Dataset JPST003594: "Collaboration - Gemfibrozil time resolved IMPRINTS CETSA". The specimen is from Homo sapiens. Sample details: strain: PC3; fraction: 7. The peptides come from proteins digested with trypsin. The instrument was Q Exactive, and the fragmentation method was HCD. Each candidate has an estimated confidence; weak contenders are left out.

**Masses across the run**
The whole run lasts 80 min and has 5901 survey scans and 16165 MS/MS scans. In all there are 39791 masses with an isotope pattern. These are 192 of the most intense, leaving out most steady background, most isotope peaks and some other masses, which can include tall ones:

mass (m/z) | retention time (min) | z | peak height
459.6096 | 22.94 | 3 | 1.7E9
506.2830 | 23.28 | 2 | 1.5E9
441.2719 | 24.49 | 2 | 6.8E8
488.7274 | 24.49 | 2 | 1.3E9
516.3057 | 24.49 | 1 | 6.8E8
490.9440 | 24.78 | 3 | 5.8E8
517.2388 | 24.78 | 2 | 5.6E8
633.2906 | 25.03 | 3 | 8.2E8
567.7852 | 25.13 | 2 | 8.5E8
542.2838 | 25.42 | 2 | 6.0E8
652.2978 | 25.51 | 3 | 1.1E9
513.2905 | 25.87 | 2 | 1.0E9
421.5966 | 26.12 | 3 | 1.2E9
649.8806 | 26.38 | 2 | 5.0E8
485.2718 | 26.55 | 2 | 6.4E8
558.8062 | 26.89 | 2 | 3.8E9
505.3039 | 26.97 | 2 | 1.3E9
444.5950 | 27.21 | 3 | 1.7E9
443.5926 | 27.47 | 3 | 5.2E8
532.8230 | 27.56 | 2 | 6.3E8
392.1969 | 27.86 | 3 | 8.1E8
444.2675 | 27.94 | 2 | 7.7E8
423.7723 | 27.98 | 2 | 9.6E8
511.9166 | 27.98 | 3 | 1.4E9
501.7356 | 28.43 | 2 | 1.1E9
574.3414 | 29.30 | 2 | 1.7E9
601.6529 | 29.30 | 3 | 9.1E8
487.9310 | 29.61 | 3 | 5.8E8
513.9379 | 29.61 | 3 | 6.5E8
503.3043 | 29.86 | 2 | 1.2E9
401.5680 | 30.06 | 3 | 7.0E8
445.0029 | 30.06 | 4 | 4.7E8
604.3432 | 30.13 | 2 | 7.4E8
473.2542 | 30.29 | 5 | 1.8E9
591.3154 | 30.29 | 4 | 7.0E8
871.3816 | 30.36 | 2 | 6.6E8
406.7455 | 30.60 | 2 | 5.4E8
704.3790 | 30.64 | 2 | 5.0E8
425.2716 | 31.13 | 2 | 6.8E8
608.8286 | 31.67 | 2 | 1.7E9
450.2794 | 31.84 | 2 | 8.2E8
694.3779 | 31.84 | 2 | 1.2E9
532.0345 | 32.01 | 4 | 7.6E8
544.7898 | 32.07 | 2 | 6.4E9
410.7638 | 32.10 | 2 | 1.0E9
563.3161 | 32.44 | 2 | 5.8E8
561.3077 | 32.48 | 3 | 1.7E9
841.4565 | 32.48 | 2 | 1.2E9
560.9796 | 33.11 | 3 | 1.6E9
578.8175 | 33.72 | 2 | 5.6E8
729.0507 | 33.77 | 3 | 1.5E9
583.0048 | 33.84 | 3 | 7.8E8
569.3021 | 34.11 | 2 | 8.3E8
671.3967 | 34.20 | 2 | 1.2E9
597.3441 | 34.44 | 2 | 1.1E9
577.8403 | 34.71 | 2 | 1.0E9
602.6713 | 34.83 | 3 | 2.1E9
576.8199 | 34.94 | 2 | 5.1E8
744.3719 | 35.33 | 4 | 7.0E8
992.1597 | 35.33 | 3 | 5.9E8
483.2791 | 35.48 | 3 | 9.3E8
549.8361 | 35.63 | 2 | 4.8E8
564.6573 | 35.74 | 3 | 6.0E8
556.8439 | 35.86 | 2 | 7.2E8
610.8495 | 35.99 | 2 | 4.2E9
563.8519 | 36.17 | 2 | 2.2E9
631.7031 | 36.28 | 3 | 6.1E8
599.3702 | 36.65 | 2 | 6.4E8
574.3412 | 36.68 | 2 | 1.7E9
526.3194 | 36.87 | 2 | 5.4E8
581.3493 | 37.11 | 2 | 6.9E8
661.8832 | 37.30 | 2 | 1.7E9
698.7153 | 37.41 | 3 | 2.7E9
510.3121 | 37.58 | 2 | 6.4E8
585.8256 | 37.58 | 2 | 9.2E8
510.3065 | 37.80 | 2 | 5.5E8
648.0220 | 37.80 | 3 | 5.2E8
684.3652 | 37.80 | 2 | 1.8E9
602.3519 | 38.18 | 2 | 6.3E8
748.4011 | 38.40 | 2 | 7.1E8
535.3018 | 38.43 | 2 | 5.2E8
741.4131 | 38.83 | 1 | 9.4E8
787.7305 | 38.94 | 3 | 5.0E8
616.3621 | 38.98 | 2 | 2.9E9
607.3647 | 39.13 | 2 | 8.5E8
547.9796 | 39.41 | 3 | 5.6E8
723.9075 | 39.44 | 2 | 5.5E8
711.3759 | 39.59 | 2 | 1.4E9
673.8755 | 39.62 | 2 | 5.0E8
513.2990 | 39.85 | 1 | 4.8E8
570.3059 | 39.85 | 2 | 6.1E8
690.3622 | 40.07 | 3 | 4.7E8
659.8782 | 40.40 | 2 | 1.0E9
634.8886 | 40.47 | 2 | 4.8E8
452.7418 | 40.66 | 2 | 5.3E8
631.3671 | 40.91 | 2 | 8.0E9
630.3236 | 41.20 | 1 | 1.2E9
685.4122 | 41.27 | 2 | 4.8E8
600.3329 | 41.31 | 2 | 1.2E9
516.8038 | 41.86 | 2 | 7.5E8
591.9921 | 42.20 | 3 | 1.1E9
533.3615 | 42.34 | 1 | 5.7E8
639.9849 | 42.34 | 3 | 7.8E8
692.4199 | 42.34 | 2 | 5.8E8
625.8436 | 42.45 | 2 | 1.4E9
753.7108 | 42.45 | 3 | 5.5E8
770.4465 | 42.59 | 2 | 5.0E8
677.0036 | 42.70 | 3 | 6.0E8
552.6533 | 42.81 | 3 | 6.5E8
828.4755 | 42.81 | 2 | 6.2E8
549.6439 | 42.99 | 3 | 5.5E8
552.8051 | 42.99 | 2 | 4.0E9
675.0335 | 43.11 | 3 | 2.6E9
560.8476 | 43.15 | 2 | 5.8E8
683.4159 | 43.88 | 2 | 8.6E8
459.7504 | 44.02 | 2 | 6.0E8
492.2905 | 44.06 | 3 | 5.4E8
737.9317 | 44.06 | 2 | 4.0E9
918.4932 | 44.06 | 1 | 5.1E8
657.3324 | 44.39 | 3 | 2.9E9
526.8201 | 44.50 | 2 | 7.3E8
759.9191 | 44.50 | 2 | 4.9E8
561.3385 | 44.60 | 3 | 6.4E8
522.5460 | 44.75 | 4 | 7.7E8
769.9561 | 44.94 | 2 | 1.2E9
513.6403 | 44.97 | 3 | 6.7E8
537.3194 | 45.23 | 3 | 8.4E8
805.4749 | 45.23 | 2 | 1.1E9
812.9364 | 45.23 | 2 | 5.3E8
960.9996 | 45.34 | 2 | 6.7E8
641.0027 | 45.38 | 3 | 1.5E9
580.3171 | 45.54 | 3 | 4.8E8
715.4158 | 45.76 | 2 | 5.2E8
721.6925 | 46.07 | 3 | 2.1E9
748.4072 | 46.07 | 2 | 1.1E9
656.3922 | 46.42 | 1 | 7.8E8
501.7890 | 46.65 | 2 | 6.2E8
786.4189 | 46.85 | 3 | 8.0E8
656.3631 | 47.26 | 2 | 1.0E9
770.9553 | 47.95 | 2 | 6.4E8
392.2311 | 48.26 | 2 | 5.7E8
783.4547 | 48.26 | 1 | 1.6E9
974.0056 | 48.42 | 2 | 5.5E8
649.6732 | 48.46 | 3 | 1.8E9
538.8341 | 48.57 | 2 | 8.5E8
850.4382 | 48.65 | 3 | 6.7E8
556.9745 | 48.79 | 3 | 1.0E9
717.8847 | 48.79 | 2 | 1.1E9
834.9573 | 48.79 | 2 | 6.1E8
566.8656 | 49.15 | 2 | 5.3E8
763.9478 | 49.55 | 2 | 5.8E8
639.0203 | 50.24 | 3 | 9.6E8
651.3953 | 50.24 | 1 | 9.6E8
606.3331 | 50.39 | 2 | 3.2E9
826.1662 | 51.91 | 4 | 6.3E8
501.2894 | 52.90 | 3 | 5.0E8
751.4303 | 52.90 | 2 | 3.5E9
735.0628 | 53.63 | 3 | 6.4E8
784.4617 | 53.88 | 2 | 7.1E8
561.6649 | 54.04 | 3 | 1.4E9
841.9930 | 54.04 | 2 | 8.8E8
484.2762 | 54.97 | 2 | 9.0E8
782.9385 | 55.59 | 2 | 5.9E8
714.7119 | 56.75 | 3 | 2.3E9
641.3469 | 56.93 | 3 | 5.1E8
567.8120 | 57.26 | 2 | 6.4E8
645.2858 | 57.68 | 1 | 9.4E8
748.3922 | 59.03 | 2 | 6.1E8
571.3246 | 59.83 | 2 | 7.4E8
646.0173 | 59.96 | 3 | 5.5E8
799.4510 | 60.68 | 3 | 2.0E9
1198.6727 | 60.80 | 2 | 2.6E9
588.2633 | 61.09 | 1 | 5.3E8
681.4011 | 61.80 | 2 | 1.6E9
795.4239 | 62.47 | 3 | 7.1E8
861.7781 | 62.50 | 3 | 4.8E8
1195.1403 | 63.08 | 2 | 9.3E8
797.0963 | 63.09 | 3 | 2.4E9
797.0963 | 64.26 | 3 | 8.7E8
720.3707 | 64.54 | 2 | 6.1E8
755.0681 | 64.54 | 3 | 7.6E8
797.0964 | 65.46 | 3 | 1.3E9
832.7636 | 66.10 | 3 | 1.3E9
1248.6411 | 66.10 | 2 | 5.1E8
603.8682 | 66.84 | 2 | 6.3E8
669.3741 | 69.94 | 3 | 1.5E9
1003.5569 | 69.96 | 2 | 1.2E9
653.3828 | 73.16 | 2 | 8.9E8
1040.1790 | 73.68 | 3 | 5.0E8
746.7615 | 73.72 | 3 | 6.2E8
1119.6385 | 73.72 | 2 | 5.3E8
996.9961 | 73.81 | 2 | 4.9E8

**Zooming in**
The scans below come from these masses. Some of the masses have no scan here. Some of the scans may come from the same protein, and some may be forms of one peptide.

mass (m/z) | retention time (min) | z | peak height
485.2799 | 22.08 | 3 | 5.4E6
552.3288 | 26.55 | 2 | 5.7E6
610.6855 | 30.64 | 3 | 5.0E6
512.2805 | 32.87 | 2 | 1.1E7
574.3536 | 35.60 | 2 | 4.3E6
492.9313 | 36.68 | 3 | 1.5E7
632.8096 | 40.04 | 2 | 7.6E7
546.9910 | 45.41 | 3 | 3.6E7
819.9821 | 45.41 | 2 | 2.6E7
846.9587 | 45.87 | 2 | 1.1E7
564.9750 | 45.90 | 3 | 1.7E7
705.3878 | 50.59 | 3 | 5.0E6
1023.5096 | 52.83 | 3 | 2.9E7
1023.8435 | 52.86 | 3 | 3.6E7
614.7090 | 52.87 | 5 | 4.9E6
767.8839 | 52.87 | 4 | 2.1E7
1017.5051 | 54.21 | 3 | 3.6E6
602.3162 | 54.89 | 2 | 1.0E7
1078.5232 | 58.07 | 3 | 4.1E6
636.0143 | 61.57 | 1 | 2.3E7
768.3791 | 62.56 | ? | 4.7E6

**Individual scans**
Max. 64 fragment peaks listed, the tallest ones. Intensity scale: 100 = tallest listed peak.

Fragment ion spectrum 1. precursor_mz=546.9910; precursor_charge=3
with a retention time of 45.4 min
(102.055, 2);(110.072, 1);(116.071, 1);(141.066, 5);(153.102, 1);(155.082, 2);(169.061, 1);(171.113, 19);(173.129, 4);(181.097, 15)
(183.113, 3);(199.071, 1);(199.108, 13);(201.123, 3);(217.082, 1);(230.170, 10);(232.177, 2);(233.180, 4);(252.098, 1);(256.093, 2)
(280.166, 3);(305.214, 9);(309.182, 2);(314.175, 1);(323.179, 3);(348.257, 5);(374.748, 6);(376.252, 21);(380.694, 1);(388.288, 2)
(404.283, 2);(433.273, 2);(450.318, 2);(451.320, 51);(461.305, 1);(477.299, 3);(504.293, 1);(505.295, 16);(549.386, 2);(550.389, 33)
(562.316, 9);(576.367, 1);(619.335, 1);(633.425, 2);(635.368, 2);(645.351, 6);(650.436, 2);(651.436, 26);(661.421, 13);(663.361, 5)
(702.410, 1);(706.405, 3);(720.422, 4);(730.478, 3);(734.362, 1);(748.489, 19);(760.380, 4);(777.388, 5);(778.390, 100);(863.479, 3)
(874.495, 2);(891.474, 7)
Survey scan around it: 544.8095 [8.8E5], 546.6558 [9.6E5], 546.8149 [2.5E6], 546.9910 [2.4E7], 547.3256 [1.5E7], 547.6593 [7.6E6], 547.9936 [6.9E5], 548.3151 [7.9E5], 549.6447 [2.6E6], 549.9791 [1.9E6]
Candidate: [TMTpro]-AEGTDIPTVK[TMTpro]
Probability: 99%
Lower-ranked matches: nothing close
Ion assignments: 451.32 y1; 550.39 y2; 651.44 y3; 748.49 y4; 374.75 y4(2+); 376.25 b1; 505.30 b2; 562.32 b3; 663.36 b4; 778.39 b5; 891.47 b6; 633.43 y3-H2O; 730.48 y4-H2O; 645.35 b4-H2O; 760.38 b5-H2O; 348.26 a1; 477.30 a2; 635.37 a4; 863.48 a6; 171.11 int PT-CO; 173.13 int TV-CO; 181.10 int PT-H2O; 183.11 int TV-H2O; 199.07 int TD-H2O; 199.11 int PT; 201.12 int TV; 217.08 int TD; 102.06 Imm-E; 305.21 intact tag

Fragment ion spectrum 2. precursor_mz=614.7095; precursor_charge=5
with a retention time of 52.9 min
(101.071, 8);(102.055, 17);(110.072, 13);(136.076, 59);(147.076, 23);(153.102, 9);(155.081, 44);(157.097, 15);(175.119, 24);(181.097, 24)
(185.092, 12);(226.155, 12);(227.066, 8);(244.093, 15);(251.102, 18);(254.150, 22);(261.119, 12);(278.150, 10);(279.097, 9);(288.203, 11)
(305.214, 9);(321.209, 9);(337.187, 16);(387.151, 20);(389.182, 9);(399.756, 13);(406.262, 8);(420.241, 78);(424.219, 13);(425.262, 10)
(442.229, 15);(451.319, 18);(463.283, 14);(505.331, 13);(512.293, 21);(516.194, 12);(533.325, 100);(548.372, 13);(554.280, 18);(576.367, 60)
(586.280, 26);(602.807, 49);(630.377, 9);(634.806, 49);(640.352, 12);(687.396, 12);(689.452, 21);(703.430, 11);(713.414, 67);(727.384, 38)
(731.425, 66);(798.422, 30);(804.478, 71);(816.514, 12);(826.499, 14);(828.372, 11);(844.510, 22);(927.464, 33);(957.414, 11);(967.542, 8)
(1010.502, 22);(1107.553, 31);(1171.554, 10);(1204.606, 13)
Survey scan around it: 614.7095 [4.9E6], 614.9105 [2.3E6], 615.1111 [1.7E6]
Candidate: [TMTpro]-DLPTIPGVTSPSSDEPPM[Oxidation]EASQSHLR via the M+1 peak
Probability: 98%
Lower-ranked matches: nothing close
Ion assignments: 175.12 y1; 288.20 y2; 425.26 y3; 512.29 y4; 640.35 y5; 727.38 y6; 798.42 y7; 927.46 y8; 1171.55 y10; 586.28 y10(2+); 634.81 y11(2+); 420.24 b1; 533.33 b2; 630.38 b3; 731.43 b4; 844.51 b5; 1010.50 y9-CH4SO; 1107.55 y10-CH4SO; 554.28 y10-CH4SO(2+); 1204.61 y11-CH4SO; 602.81 y11-CH4SO(2+); 713.41 b4-H2O; 826.50 b5-H2O; 505.33 a2; 703.43 a4; 816.51 a5; 155.08 int PG; 157.10 int GV; 185.09 int SP; 254.15 int PGV; 387.15 int PSSD; 442.23 int PGVTS; 516.19 int PSSDE; 101.07 Imm-Q; 102.06 Imm-E; 110.07 Imm-H; 305.21 intact tag

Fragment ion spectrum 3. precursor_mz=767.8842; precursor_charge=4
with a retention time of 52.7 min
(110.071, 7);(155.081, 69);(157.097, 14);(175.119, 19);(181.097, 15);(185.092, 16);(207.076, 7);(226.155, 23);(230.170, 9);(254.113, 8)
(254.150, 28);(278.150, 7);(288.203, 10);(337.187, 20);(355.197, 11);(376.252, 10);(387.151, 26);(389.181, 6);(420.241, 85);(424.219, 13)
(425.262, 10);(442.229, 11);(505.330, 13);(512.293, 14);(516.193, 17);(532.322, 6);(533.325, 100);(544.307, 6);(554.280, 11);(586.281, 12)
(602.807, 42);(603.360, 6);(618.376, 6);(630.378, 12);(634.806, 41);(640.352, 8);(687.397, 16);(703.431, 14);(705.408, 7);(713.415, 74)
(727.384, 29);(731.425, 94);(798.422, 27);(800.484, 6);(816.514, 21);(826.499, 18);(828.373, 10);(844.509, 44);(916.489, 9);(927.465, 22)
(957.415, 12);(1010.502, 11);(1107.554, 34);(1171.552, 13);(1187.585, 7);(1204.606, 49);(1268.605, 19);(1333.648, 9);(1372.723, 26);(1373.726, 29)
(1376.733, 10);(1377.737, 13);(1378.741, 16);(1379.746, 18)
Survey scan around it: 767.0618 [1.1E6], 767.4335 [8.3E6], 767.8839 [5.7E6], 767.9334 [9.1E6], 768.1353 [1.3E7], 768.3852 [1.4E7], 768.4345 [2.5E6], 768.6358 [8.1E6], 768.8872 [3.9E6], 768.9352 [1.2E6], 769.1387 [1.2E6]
Candidate: [TMTpro]-DLPTIPGVTSPSSDEPPM[Oxidation]EASQSHLR
Probability: 99%
Lower-ranked matches: nothing close
Ion assignments: 175.12 y1; 288.20 y2; 425.26 y3; 512.29 y4; 640.35 y5; 727.38 y6; 798.42 y7; 927.47 y8; 1171.55 y10; 586.28 y10(2+); 1268.61 y11; 634.81 y11(2+); 420.24 b1; 533.33 b2; 630.38 b3; 731.43 b4; 844.51 b5; 1010.50 y9-CH4SO; 1107.55 y10-CH4SO; 554.28 y10-CH4SO(2+); 1204.61 y11-CH4SO; 602.81 y11-CH4SO(2+); 1333.65 y12-CH4SO; 713.42 b4-H2O; 826.50 b5-H2O; 505.33 a2; 703.43 a4; 816.51 a5; 155.08 int PG; 157.10 int GV; 185.09 int SP; 254.15 int PGV; 355.20 int PGVT; 387.15 int PSSD; 442.23 int PGVTS; 516.19 int PSSDE; 110.07 Imm-H

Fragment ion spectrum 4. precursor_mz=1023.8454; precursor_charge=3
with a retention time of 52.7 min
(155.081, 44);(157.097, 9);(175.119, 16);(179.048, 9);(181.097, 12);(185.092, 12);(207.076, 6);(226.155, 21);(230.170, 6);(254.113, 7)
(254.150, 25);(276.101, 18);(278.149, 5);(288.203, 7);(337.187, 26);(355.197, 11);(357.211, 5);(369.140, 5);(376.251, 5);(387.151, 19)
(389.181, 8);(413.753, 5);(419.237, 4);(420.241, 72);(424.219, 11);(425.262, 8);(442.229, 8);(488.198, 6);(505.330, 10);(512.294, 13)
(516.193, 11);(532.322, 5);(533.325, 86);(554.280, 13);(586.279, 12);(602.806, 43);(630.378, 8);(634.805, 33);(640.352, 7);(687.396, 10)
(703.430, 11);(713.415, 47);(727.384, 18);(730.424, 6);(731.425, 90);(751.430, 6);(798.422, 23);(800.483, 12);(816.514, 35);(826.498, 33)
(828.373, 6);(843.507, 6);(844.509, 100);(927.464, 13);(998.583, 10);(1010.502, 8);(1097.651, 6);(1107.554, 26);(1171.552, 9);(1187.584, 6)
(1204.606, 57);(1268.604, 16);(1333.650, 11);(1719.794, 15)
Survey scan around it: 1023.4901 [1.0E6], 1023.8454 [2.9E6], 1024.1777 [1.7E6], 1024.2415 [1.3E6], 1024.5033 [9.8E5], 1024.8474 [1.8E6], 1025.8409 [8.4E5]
Candidate: [TMTpro]-DLPTIPGVTSPSSDEPPM[Oxidation]EASQSHLR via the M+1 peak
Probability: 98%
Lower-ranked matches: nothing close
Ion assignments: 175.12 y1; 288.20 y2; 425.26 y3; 512.29 y4; 640.35 y5; 727.38 y6; 798.42 y7; 927.46 y8; 1171.55 y10; 586.28 y10(2+); 1268.60 y11; 634.81 y11(2+); 420.24 b1; 533.33 b2; 630.38 b3; 731.43 b4; 844.51 b5; 998.58 b7; 1097.65 b8; 1010.50 y9-CH4SO; 1107.55 y10-CH4SO; 554.28 y10-CH4SO(2+); 1204.61 y11-CH4SO; 602.81 y11-CH4SO(2+); 1333.65 y12-CH4SO; 1719.79 y16-CH4SO; 713.42 b4-H2O; 826.50 b5-H2O; 505.33 a2; 703.43 a4; 816.51 a5; 155.08 int PG; 157.10 int GV; 185.09 int SP; 254.15 int PGV; 355.20 int PGVT; 387.15 int PSSD; 442.23 int PGVTS; 516.19 int PSSDE

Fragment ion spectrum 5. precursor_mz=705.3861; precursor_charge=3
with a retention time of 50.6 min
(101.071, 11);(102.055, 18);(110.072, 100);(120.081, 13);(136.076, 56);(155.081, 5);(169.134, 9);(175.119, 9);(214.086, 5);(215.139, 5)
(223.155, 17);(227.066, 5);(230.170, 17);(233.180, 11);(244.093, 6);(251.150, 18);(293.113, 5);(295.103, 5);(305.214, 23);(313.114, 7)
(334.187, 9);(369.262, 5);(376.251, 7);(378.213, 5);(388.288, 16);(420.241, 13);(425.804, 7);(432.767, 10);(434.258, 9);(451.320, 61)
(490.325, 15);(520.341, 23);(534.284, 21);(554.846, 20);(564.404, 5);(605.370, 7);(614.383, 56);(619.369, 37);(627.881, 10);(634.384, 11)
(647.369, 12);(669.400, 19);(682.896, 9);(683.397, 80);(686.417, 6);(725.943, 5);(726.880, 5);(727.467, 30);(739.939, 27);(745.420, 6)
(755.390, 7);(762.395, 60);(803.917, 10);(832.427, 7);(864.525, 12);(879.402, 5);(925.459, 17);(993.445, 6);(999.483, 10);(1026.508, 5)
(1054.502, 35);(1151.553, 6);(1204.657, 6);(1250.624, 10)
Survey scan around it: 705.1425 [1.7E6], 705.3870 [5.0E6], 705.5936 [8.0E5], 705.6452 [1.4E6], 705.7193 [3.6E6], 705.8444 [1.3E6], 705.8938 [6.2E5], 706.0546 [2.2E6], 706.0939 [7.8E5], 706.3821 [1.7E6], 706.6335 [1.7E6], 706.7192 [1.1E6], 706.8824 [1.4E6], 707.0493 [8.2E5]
Candidate: [TMTpro]-N[Deamidated]NIDYEPVHLYK[TMTpro]
Probability: 98%
Lower-ranked matches: nothing close
Ion assignments: 451.32 y1; 614.38 y2; 727.47 y3; 864.53 y4; 432.77 y4(2+); 420.24 b1; 534.28 b2; 647.37 b3; 762.40 b4; 925.46 b5; 1054.50 b6; 1151.55 b7; 1250.62 b8; 619.37 a3; 1026.51 a6; 223.16 int HL-CO; 251.15 int HL; 293.11 int YE; 334.19 int PVH; 102.06 Imm-E; 110.07 Imm-H; 136.08 Imm-Y; 305.21 intact tag

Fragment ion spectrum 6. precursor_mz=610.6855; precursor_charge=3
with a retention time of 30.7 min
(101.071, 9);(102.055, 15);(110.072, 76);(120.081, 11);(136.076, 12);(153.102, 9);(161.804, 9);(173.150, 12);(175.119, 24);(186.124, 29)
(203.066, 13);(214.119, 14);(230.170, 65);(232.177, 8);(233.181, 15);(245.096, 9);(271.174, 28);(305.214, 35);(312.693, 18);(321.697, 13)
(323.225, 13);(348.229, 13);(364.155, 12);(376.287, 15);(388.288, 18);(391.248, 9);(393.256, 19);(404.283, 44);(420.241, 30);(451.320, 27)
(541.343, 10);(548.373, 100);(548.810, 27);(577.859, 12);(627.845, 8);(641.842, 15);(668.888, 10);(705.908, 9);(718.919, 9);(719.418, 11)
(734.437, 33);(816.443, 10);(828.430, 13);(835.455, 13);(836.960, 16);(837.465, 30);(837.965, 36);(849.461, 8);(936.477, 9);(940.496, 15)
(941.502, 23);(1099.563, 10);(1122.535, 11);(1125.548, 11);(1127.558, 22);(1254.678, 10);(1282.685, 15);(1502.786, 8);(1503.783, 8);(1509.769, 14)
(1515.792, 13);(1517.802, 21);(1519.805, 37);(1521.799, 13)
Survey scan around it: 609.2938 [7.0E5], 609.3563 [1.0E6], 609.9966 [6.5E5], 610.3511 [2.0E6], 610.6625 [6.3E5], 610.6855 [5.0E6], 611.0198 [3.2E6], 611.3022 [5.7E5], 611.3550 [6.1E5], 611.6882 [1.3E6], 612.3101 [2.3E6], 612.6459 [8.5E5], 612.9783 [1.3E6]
Candidate: [TMTpro]-DK[TMTpro]EDGEPK[TMTpro]
Probability: 98%
Lower-ranked matches: nothing close
Ion assignments: 451.32 y1; 548.37 y2; 734.44 y4; 849.46 y5; 705.91 y7(2+); 420.24 b1; 548.81 b4(2+); 1282.69 b6; 641.84 b6(2+); 1254.68 a6; 102.06 Imm-E; 305.21 intact tag

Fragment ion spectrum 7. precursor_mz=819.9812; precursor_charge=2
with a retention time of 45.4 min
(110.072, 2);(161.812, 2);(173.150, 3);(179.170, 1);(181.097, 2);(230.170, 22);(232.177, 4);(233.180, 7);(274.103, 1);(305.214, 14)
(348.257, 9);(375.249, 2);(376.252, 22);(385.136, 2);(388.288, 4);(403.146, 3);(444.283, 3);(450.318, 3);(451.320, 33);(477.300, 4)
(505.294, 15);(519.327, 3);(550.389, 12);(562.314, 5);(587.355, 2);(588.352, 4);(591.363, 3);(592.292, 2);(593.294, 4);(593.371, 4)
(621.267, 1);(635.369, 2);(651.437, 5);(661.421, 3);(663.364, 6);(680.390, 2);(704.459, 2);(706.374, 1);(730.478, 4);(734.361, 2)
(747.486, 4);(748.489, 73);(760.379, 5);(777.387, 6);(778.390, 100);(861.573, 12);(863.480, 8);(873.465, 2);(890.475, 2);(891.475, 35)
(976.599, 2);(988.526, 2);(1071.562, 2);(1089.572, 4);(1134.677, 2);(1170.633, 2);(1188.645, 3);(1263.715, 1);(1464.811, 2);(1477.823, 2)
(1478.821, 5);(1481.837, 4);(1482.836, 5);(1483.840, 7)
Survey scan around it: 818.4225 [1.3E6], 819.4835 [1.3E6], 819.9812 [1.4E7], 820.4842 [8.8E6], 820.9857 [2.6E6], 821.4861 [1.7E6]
The same neutral mass as scan 1, in a different charge state and at about the same time. Shared peaks include that scan's b3, b4, b5, b6, y1, y2, y3 and y4.
Candidate: [TMTpro]-AEGTDIPTVK[TMTpro]
Probability: 99%
Lower-ranked matches: nothing close
Ion assignments: 451.32 y1; 550.39 y2; 651.44 y3; 748.49 y4; 861.57 y5; 976.60 y6; 1134.68 y8; 1263.72 y9; 376.25 b1; 505.29 b2; 562.31 b3; 663.36 b4; 778.39 b5; 891.48 b6; 988.53 b7; 1089.57 b8; 1188.65 b9; 730.48 y4-H2O; 760.38 b5-H2O; 873.47 b6-H2O; 1071.56 b8-H2O; 1170.63 b9-H2O; 348.26 a1; 477.30 a2; 635.37 a4; 863.48 a6; 274.10 int GTD; 403.15 int EGTD; 305.21 intact tag

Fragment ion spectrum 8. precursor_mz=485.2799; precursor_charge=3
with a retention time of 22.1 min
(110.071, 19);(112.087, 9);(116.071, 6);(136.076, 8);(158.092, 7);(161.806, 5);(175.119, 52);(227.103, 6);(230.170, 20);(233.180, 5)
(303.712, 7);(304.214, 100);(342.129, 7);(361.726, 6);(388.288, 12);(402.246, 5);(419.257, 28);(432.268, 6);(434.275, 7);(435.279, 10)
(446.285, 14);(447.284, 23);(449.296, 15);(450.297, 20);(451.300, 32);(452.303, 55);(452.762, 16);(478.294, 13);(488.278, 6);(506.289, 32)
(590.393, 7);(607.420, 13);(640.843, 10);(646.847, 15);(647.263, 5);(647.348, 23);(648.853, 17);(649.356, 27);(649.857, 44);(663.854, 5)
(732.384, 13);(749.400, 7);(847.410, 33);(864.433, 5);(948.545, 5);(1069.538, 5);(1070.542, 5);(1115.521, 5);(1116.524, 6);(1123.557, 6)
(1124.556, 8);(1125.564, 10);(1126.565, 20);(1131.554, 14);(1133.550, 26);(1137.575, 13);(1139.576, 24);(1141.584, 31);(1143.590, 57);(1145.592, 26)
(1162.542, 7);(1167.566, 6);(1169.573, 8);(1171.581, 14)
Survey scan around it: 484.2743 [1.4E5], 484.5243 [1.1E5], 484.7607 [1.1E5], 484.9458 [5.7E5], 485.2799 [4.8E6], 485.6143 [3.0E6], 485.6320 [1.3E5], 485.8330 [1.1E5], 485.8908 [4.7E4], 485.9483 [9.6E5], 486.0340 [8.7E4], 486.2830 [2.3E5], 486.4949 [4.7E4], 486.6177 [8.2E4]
Candidate: [TMTpro]-NSPEDK[TMTpro]R
Probability: 95%
Lower-ranked matches: nothing close
Ion assignments: 175.12 y1; 607.42 y2; 304.21 y2(2+); 361.73 y3(2+); 948.55 y5; 419.26 b1; 506.29 b2; 732.38 b4; 847.41 b5; 158.09 y1-NH3; 590.39 y2-NH3; 488.28 b2-H2O; 478.29 a2; 342.13 int PED; 112.09 Imm-R-NH3

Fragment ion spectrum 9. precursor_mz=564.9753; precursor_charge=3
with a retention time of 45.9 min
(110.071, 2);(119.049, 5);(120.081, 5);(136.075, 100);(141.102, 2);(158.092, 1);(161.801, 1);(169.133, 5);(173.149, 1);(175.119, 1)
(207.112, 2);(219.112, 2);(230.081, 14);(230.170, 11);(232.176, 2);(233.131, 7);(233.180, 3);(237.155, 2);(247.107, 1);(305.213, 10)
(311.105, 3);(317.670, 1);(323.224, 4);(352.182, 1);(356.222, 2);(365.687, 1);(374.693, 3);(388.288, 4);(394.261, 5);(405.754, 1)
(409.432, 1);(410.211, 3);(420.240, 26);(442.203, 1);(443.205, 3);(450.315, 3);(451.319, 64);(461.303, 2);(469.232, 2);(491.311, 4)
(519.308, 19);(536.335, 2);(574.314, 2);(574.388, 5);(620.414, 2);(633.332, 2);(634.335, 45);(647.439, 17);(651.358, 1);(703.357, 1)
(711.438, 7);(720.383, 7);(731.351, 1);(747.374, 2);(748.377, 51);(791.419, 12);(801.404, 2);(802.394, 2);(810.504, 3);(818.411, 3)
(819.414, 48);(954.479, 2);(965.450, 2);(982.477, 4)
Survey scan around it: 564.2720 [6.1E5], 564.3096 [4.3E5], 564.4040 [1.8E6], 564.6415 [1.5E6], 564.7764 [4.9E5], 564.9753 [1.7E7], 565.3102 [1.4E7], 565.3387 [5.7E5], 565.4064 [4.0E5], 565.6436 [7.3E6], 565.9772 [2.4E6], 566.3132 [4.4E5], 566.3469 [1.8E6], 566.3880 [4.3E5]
Candidate: [TMTpro]-DVDNAYM[Oxidation]IK[TMTpro]
Probability: 99%
Lower-ranked matches: nothing close
Ion assignments: 451.32 y1; 711.44 y3; 356.22 y3(2+); 420.24 b1; 519.31 b2; 634.34 b3; 748.38 b4; 819.41 b5; 982.48 b6; 647.44 y3-CH4SO; 810.50 y4-CH4SO; 731.35 b4-NH3; 801.40 b5-H2O; 802.39 b5-NH3; 965.45 b6-NH3; 491.31 a2; 720.38 a4; 791.42 a5; 954.48 a6; 311.11 int YM[Oxidation]; 136.08 Imm-Y; 305.21 intact tag

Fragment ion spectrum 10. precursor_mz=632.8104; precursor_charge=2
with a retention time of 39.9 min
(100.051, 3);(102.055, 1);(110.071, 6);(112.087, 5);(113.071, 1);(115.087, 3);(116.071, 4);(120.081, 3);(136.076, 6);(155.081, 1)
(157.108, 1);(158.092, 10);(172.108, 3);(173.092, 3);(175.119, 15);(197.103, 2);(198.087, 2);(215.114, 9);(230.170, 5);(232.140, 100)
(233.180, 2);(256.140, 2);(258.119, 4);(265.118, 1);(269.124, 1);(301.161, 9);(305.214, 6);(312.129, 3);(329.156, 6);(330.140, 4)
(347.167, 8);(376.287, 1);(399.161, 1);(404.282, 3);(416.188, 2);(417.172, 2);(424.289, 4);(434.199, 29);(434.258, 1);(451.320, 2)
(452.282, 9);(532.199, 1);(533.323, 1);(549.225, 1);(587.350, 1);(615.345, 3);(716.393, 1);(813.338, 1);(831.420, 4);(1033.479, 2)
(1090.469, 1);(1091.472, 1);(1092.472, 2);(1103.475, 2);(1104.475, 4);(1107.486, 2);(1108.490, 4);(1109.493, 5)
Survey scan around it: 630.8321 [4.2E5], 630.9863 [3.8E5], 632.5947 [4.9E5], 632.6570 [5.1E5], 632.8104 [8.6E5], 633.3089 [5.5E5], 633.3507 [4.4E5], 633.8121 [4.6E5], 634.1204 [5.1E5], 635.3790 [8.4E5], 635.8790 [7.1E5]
Candidate: [TMTpro]-FYTDSN[Deamidated]GR
Probability: 99%
Lower-ranked matches: nothing close
Ion assignments: 175.12 y1; 232.14 y2; 347.17 y3; 434.20 y4; 549.23 y5; 813.34 y7; 452.28 b1; 615.35 b2; 716.39 b3; 831.42 b4; 1033.48 b6; 157.11 y1-H2O; 158.09 y1-NH3; 215.11 y2-NH3; 329.16 y3-H2O; 330.14 y3-NH3; 416.19 y4-H2O; 417.17 y4-NH3; 532.20 y5-NH3; 424.29 a1; 587.35 a2; 265.12 int YT; 112.09 Imm-R-NH3; 120.08 Imm-F; 136.08 Imm-Y; 305.21 intact tag

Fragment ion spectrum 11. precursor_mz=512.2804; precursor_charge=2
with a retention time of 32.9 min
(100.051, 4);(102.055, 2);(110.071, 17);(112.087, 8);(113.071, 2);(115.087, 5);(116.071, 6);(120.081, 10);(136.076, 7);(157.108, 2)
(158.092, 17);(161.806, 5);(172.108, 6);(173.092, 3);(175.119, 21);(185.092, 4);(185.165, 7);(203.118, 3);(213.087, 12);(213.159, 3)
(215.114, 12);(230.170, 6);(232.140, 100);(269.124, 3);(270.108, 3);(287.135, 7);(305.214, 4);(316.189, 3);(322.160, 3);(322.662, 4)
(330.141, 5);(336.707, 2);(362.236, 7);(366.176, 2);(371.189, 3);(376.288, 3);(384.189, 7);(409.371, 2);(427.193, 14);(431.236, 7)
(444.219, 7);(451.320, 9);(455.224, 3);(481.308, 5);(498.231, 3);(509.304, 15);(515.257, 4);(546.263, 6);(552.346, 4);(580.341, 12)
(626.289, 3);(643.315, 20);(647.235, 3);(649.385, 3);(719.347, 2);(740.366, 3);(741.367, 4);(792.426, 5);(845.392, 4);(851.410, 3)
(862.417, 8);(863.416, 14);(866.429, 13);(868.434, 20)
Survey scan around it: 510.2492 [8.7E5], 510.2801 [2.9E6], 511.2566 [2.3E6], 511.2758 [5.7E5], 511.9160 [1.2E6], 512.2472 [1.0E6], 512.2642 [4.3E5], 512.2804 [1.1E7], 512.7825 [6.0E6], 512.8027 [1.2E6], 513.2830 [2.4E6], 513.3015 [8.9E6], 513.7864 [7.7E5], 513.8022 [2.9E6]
Candidate: [TMTpro]-GFAPDGR
Probability: 95%
Lower-ranked matches: nothing close
Ion assignments: 175.12 y1; 232.14 y2; 444.22 y4; 515.26 y5; 362.24 b1; 509.30 b2; 580.34 b3; 792.43 b5; 157.11 y1-H2O; 158.09 y1-NH3; 215.11 y2-NH3; 330.14 y3-NH3; 427.19 y4-NH3; 498.23 y5-NH3; 322.66 y6-H2O(2+); 481.31 a2; 552.35 a3; 185.09 int PD-CO; 213.09 int PD; 270.11 int PDG; 112.09 Imm-R-NH3; 120.08 Imm-F; 305.21 intact tag

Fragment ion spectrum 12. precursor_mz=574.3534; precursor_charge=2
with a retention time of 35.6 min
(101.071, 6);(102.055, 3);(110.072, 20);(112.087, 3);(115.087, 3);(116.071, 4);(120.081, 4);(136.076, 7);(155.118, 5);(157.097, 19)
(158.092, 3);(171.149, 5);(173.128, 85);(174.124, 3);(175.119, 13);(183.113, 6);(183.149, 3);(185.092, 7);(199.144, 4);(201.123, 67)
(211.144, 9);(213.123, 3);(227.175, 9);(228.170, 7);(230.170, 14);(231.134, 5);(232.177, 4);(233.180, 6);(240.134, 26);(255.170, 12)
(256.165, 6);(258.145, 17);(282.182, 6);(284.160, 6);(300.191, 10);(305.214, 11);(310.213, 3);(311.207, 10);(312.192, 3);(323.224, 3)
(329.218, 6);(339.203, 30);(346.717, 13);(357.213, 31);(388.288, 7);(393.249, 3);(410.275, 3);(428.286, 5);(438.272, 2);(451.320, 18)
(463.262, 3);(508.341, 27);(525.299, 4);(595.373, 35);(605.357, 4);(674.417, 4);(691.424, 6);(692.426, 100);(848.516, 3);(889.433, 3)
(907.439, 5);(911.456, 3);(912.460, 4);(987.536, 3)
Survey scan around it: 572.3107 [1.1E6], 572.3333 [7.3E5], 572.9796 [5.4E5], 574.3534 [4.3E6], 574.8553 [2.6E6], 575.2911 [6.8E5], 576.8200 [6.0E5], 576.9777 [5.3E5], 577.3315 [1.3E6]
Candidate: TVVGVPSGK[TMTpro]
Probability: 99%
Lower-ranked matches: nothing close
Ion assignments: 451.32 y1; 508.34 y2; 595.37 y3; 692.43 y4; 346.72 y4(2+); 848.52 y6; 201.12 b2; 300.19 b3; 357.21 b4; 674.42 y4-H2O; 183.11 b2-H2O; 282.18 b3-H2O; 339.20 b4-H2O; 438.27 b5-H2O; 173.13 a2; 329.22 a4; 157.10 int VG; 171.15 int VV-CO; 185.09 int PS; 199.14 int VV; 256.17 int VVG; 284.16 int VPS; 305.21 intact tag

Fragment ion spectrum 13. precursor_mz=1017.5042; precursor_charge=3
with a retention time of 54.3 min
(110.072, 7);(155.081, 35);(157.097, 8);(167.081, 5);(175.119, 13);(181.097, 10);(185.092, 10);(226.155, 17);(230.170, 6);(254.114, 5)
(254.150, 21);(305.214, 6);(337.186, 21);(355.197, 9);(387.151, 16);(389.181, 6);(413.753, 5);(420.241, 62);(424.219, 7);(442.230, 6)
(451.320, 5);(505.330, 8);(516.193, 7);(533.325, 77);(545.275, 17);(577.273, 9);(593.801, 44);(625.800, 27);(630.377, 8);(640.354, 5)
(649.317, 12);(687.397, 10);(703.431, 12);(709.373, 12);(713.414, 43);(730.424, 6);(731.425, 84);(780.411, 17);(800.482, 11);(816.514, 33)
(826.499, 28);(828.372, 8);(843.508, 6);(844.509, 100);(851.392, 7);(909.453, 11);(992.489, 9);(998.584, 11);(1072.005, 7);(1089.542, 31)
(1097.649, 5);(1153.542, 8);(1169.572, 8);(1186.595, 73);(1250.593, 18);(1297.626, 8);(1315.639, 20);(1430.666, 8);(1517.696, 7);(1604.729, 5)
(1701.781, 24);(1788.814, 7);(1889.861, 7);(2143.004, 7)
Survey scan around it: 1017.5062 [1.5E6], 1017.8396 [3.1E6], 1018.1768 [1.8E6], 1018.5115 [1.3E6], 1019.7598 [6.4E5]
Compared with scan 3, the neutral mass is about 18.02 Da lighter. Recurring here: scan 3's b1, b2, b3, b4, b5, y1 and y5. Shifted by that mass, divided by the ion's charge: scan 3's y6 to 709.37, y7 to 780.41, y8 to 909.45, y10 to 1153.54, y10(2+) to 577.27.
Candidate: [TMTpro]-DLPTIPGVTSPSSDEPPM[Oxidation]EAS[Dehydrated]QSHLR
Probability: 85%
Lower-ranked matches: nothing close
Ion assignments: 175.12 y1; 640.35 y5; 709.37 y6; 780.41 y7; 909.45 y8; 1153.54 y10; 577.27 y10(2+); 1250.59 y11; 625.80 y11(2+); 420.24 b1; 533.33 b2; 630.38 b3; 731.43 b4; 844.51 b5; 998.58 b7; 1097.65 b8; 992.49 y9-CH4SO; 1089.54 y10-CH4SO; 545.28 y10-CH4SO(2+); 1186.60 y11-CH4SO; 593.80 y11-CH4SO(2+); 1315.64 y12-CH4SO; 1430.67 y13-CH4SO; 1517.70 y14-CH4SO; 1604.73 y15-CH4SO; 1701.78 y16-CH4SO; 1788.81 y17-CH4SO; 1889.86 y18-CH4SO; 2143.00 y21-CH4SO; 713.41 b4-H2O; 826.50 b5-H2O; 505.33 a2; 703.43 a4; 816.51 a5; 155.08 int PG; 157.10 int GV; 167.08 int SP-H2O; 185.09 int SP; 254.15 int PGV; 355.20 int PGVT; 387.15 int PSSD; 442.23 int PGVTS; 516.19 int PSSDE; 110.07 Imm-H; 305.21 intact tag

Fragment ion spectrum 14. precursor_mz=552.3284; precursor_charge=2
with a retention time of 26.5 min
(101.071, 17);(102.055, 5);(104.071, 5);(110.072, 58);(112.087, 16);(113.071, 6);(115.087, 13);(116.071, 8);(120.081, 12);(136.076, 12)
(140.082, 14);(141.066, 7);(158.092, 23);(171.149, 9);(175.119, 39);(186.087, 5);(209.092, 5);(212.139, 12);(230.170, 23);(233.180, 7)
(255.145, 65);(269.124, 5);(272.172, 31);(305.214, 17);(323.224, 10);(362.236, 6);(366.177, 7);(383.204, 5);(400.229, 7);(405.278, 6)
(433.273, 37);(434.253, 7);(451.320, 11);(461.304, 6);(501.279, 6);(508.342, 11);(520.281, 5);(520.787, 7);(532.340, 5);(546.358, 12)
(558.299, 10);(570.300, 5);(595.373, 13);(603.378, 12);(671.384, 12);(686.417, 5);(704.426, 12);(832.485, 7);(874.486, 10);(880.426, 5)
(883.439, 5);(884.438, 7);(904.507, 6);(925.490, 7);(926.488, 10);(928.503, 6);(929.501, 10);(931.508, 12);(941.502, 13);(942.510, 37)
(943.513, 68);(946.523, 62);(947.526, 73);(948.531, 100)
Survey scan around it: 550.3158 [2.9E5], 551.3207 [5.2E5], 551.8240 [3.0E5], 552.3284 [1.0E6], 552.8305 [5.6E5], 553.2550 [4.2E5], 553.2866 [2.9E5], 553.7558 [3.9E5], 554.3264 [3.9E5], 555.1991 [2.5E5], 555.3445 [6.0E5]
Candidate: [TMTpro]-QIGTQPR
Probability: 99%
Lower-ranked matches: nothing close
Ion assignments: 175.12 y1; 272.17 y2; 400.23 y3; 501.28 y4; 558.30 y5; 671.38 y6; 433.27 b1; 546.36 b2; 603.38 b3; 704.43 b4; 832.49 b5; 158.09 y1-NH3; 255.15 y2-NH3; 383.20 y3-NH3; 686.42 b4-H2O; 405.28 a1; 101.07 Imm-Q; 112.09 Imm-R-NH3; 305.21 intact tag

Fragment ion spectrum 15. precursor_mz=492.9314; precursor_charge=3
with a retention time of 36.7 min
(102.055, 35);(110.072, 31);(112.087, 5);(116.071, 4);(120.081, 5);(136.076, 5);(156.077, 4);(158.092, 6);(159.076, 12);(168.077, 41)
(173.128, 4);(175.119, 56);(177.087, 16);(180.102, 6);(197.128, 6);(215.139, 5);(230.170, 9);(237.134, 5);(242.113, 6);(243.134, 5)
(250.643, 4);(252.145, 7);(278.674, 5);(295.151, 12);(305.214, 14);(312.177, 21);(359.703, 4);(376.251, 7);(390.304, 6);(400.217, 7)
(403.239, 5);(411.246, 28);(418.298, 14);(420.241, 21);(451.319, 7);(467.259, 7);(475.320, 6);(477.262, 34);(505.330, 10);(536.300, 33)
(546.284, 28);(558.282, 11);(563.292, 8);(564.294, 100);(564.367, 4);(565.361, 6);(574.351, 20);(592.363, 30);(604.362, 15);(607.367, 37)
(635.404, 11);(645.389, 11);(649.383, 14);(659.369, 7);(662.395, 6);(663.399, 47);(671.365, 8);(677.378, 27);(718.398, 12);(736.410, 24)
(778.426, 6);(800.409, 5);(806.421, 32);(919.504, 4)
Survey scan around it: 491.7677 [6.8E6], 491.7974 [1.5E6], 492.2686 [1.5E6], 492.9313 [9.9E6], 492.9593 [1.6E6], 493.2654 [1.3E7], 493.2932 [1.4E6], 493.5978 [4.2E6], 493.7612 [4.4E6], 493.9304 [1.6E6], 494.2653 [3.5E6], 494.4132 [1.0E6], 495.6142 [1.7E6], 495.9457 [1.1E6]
Candidate: [TMTpro]-DGSLELM[Oxidation]VHR
Probability: 99%
Lower-ranked matches: nothing close
Ion assignments: 175.12 y1; 312.18 y2; 411.25 y3; 558.28 y4; 671.37 y5; 800.41 y6; 420.24 b1; 477.26 b2; 564.29 b3; 677.38 b4; 806.42 b5; 919.50 b6; 158.09 y1-NH3; 295.15 y2-NH3; 607.37 y5-CH4SO; 736.41 y6-CH4SO; 546.28 b3-H2O; 659.37 b4-H2O; 536.30 a3; 649.38 a4; 778.43 a5; 215.14 int LE-CO; 237.13 int VH; 243.13 int LE; 102.06 Imm-E; 110.07 Imm-H; 112.09 Imm-R-NH3; 305.21 intact tag

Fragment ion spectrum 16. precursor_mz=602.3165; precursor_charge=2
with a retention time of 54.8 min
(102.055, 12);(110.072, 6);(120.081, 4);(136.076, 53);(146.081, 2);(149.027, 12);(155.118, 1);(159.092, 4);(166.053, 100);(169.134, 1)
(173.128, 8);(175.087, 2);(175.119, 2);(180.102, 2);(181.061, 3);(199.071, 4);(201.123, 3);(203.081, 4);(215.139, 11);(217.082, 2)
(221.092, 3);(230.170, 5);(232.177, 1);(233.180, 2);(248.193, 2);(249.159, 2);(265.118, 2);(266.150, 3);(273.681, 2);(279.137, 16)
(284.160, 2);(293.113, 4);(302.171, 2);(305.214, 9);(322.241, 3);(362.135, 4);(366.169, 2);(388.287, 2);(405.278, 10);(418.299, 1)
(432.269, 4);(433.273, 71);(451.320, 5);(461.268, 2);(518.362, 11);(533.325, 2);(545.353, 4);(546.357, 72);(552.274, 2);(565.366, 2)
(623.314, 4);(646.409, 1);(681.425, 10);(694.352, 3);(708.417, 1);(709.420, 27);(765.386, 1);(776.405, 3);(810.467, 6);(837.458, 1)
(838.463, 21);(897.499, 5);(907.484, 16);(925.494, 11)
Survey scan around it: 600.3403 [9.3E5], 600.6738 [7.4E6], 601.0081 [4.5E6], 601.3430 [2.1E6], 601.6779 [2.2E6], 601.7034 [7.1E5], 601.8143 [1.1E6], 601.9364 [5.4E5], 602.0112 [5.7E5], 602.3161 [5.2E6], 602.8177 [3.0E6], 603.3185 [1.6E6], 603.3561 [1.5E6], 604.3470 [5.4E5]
Candidate: [TMTpro]-QLYESLM[Oxidation]
Probability: 99%
Lower-ranked matches: nothing close
Ion assignments: 166.05 y1; 279.14 y2; 366.17 y3; 433.27 b1; 546.36 b2; 709.42 b3; 838.46 b4; 925.49 b5; 215.14 y2-CH4SO; 302.17 y3-CH4SO; 907.48 b5-H2O; 405.28 a1; 518.36 a2; 681.43 a3; 810.47 a4; 897.50 a5; 173.13 int SL-CO; 199.07 int ES-H2O; 201.12 int SL; 217.08 int ES; 265.12 int YE-CO; 293.11 int YE; 102.06 Imm-E; 136.08 Imm-Y; 305.21 intact tag

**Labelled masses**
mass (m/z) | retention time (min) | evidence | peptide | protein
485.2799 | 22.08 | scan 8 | [TMTpro]-NSPEDK[TMTpro]R | EIF4EBP1
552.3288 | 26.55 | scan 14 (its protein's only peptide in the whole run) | [TMTpro]-QIGTQPR | TECPR2 (rests on one peptide)
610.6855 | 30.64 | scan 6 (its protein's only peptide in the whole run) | [TMTpro]-DK[TMTpro]EDGEPK[TMTpro] | CCDC12 (rests on one peptide)
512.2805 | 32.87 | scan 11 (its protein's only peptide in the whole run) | [TMTpro]-GFAPDGR | GEMIN7 (rests on one peptide)
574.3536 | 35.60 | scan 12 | TVVGVPSGK[TMTpro] | ZC2HC1A
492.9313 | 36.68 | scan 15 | [TMTpro]-DGSLELM[Oxidation]VHR | MAN2B1
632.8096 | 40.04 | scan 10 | [TMTpro]-FYTDSN[Deamidated]GR | MAN2B1
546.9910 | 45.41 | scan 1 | [TMTpro]-AEGTDIPTVK[TMTpro] | ZC2HC1A
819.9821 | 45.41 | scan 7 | [TMTpro]-AEGTDIPTVK[TMTpro] | ZC2HC1A
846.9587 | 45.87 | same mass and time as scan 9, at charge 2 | [TMTpro]-DVDNAYM[Oxidation]IK[TMTpro] | KRT2 (or a close relative), a contaminant
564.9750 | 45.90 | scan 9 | [TMTpro]-DVDNAYM[Oxidation]IK[TMTpro] | KRT2 (or a close relative), a contaminant
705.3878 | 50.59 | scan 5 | [TMTpro]-N[Deamidated]NIDYEPVHLYK[TMTpro] | NT5DC3
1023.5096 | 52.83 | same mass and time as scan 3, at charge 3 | [TMTpro]-DLPTIPGVTSPSSDEPPM[Oxidation]EASQSHLR | EIF4EBP1
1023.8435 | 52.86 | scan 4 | [TMTpro]-DLPTIPGVTSPSSDEPPM[Oxidation]EASQSHLR via the M+1 peak | EIF4EBP1
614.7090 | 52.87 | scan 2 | [TMTpro]-DLPTIPGVTSPSSDEPPM[Oxidation]EASQSHLR via the M+1 peak | EIF4EBP1
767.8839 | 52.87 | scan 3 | [TMTpro]-DLPTIPGVTSPSSDEPPM[Oxidation]EASQSHLR | EIF4EBP1
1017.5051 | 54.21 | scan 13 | [TMTpro]-DLPTIPGVTSPSSDEPPM[Oxidation]EAS[Dehydrated]QSHLR | EIF4EBP1
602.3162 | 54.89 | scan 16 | [TMTpro]-QLYESLM[Oxidation] | MIX23
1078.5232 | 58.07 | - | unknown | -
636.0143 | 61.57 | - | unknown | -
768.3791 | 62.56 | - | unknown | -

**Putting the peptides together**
- Scans 1, 7 and 12: 2 peptides of Zinc finger C2HC domain-containing protein 1A (ZC2HC1A, Q96GY0). These scans cover residues 56-65 and 199-207 of its 325 residues.
- Scans 2, 3, 4, 8 and 13: 2 peptides of Eukaryotic translation initiation factor 4E-binding protein 1 (EIF4EBP1, Q13541). These scans cover residues 74-106 of its 118 residues.
- Scans 10 and 15: 2 peptides of Lysosomal alpha-mannosidase (MAN2B1, O00754). These scans cover residues 743-750 and 806-815 of its 1011 residues.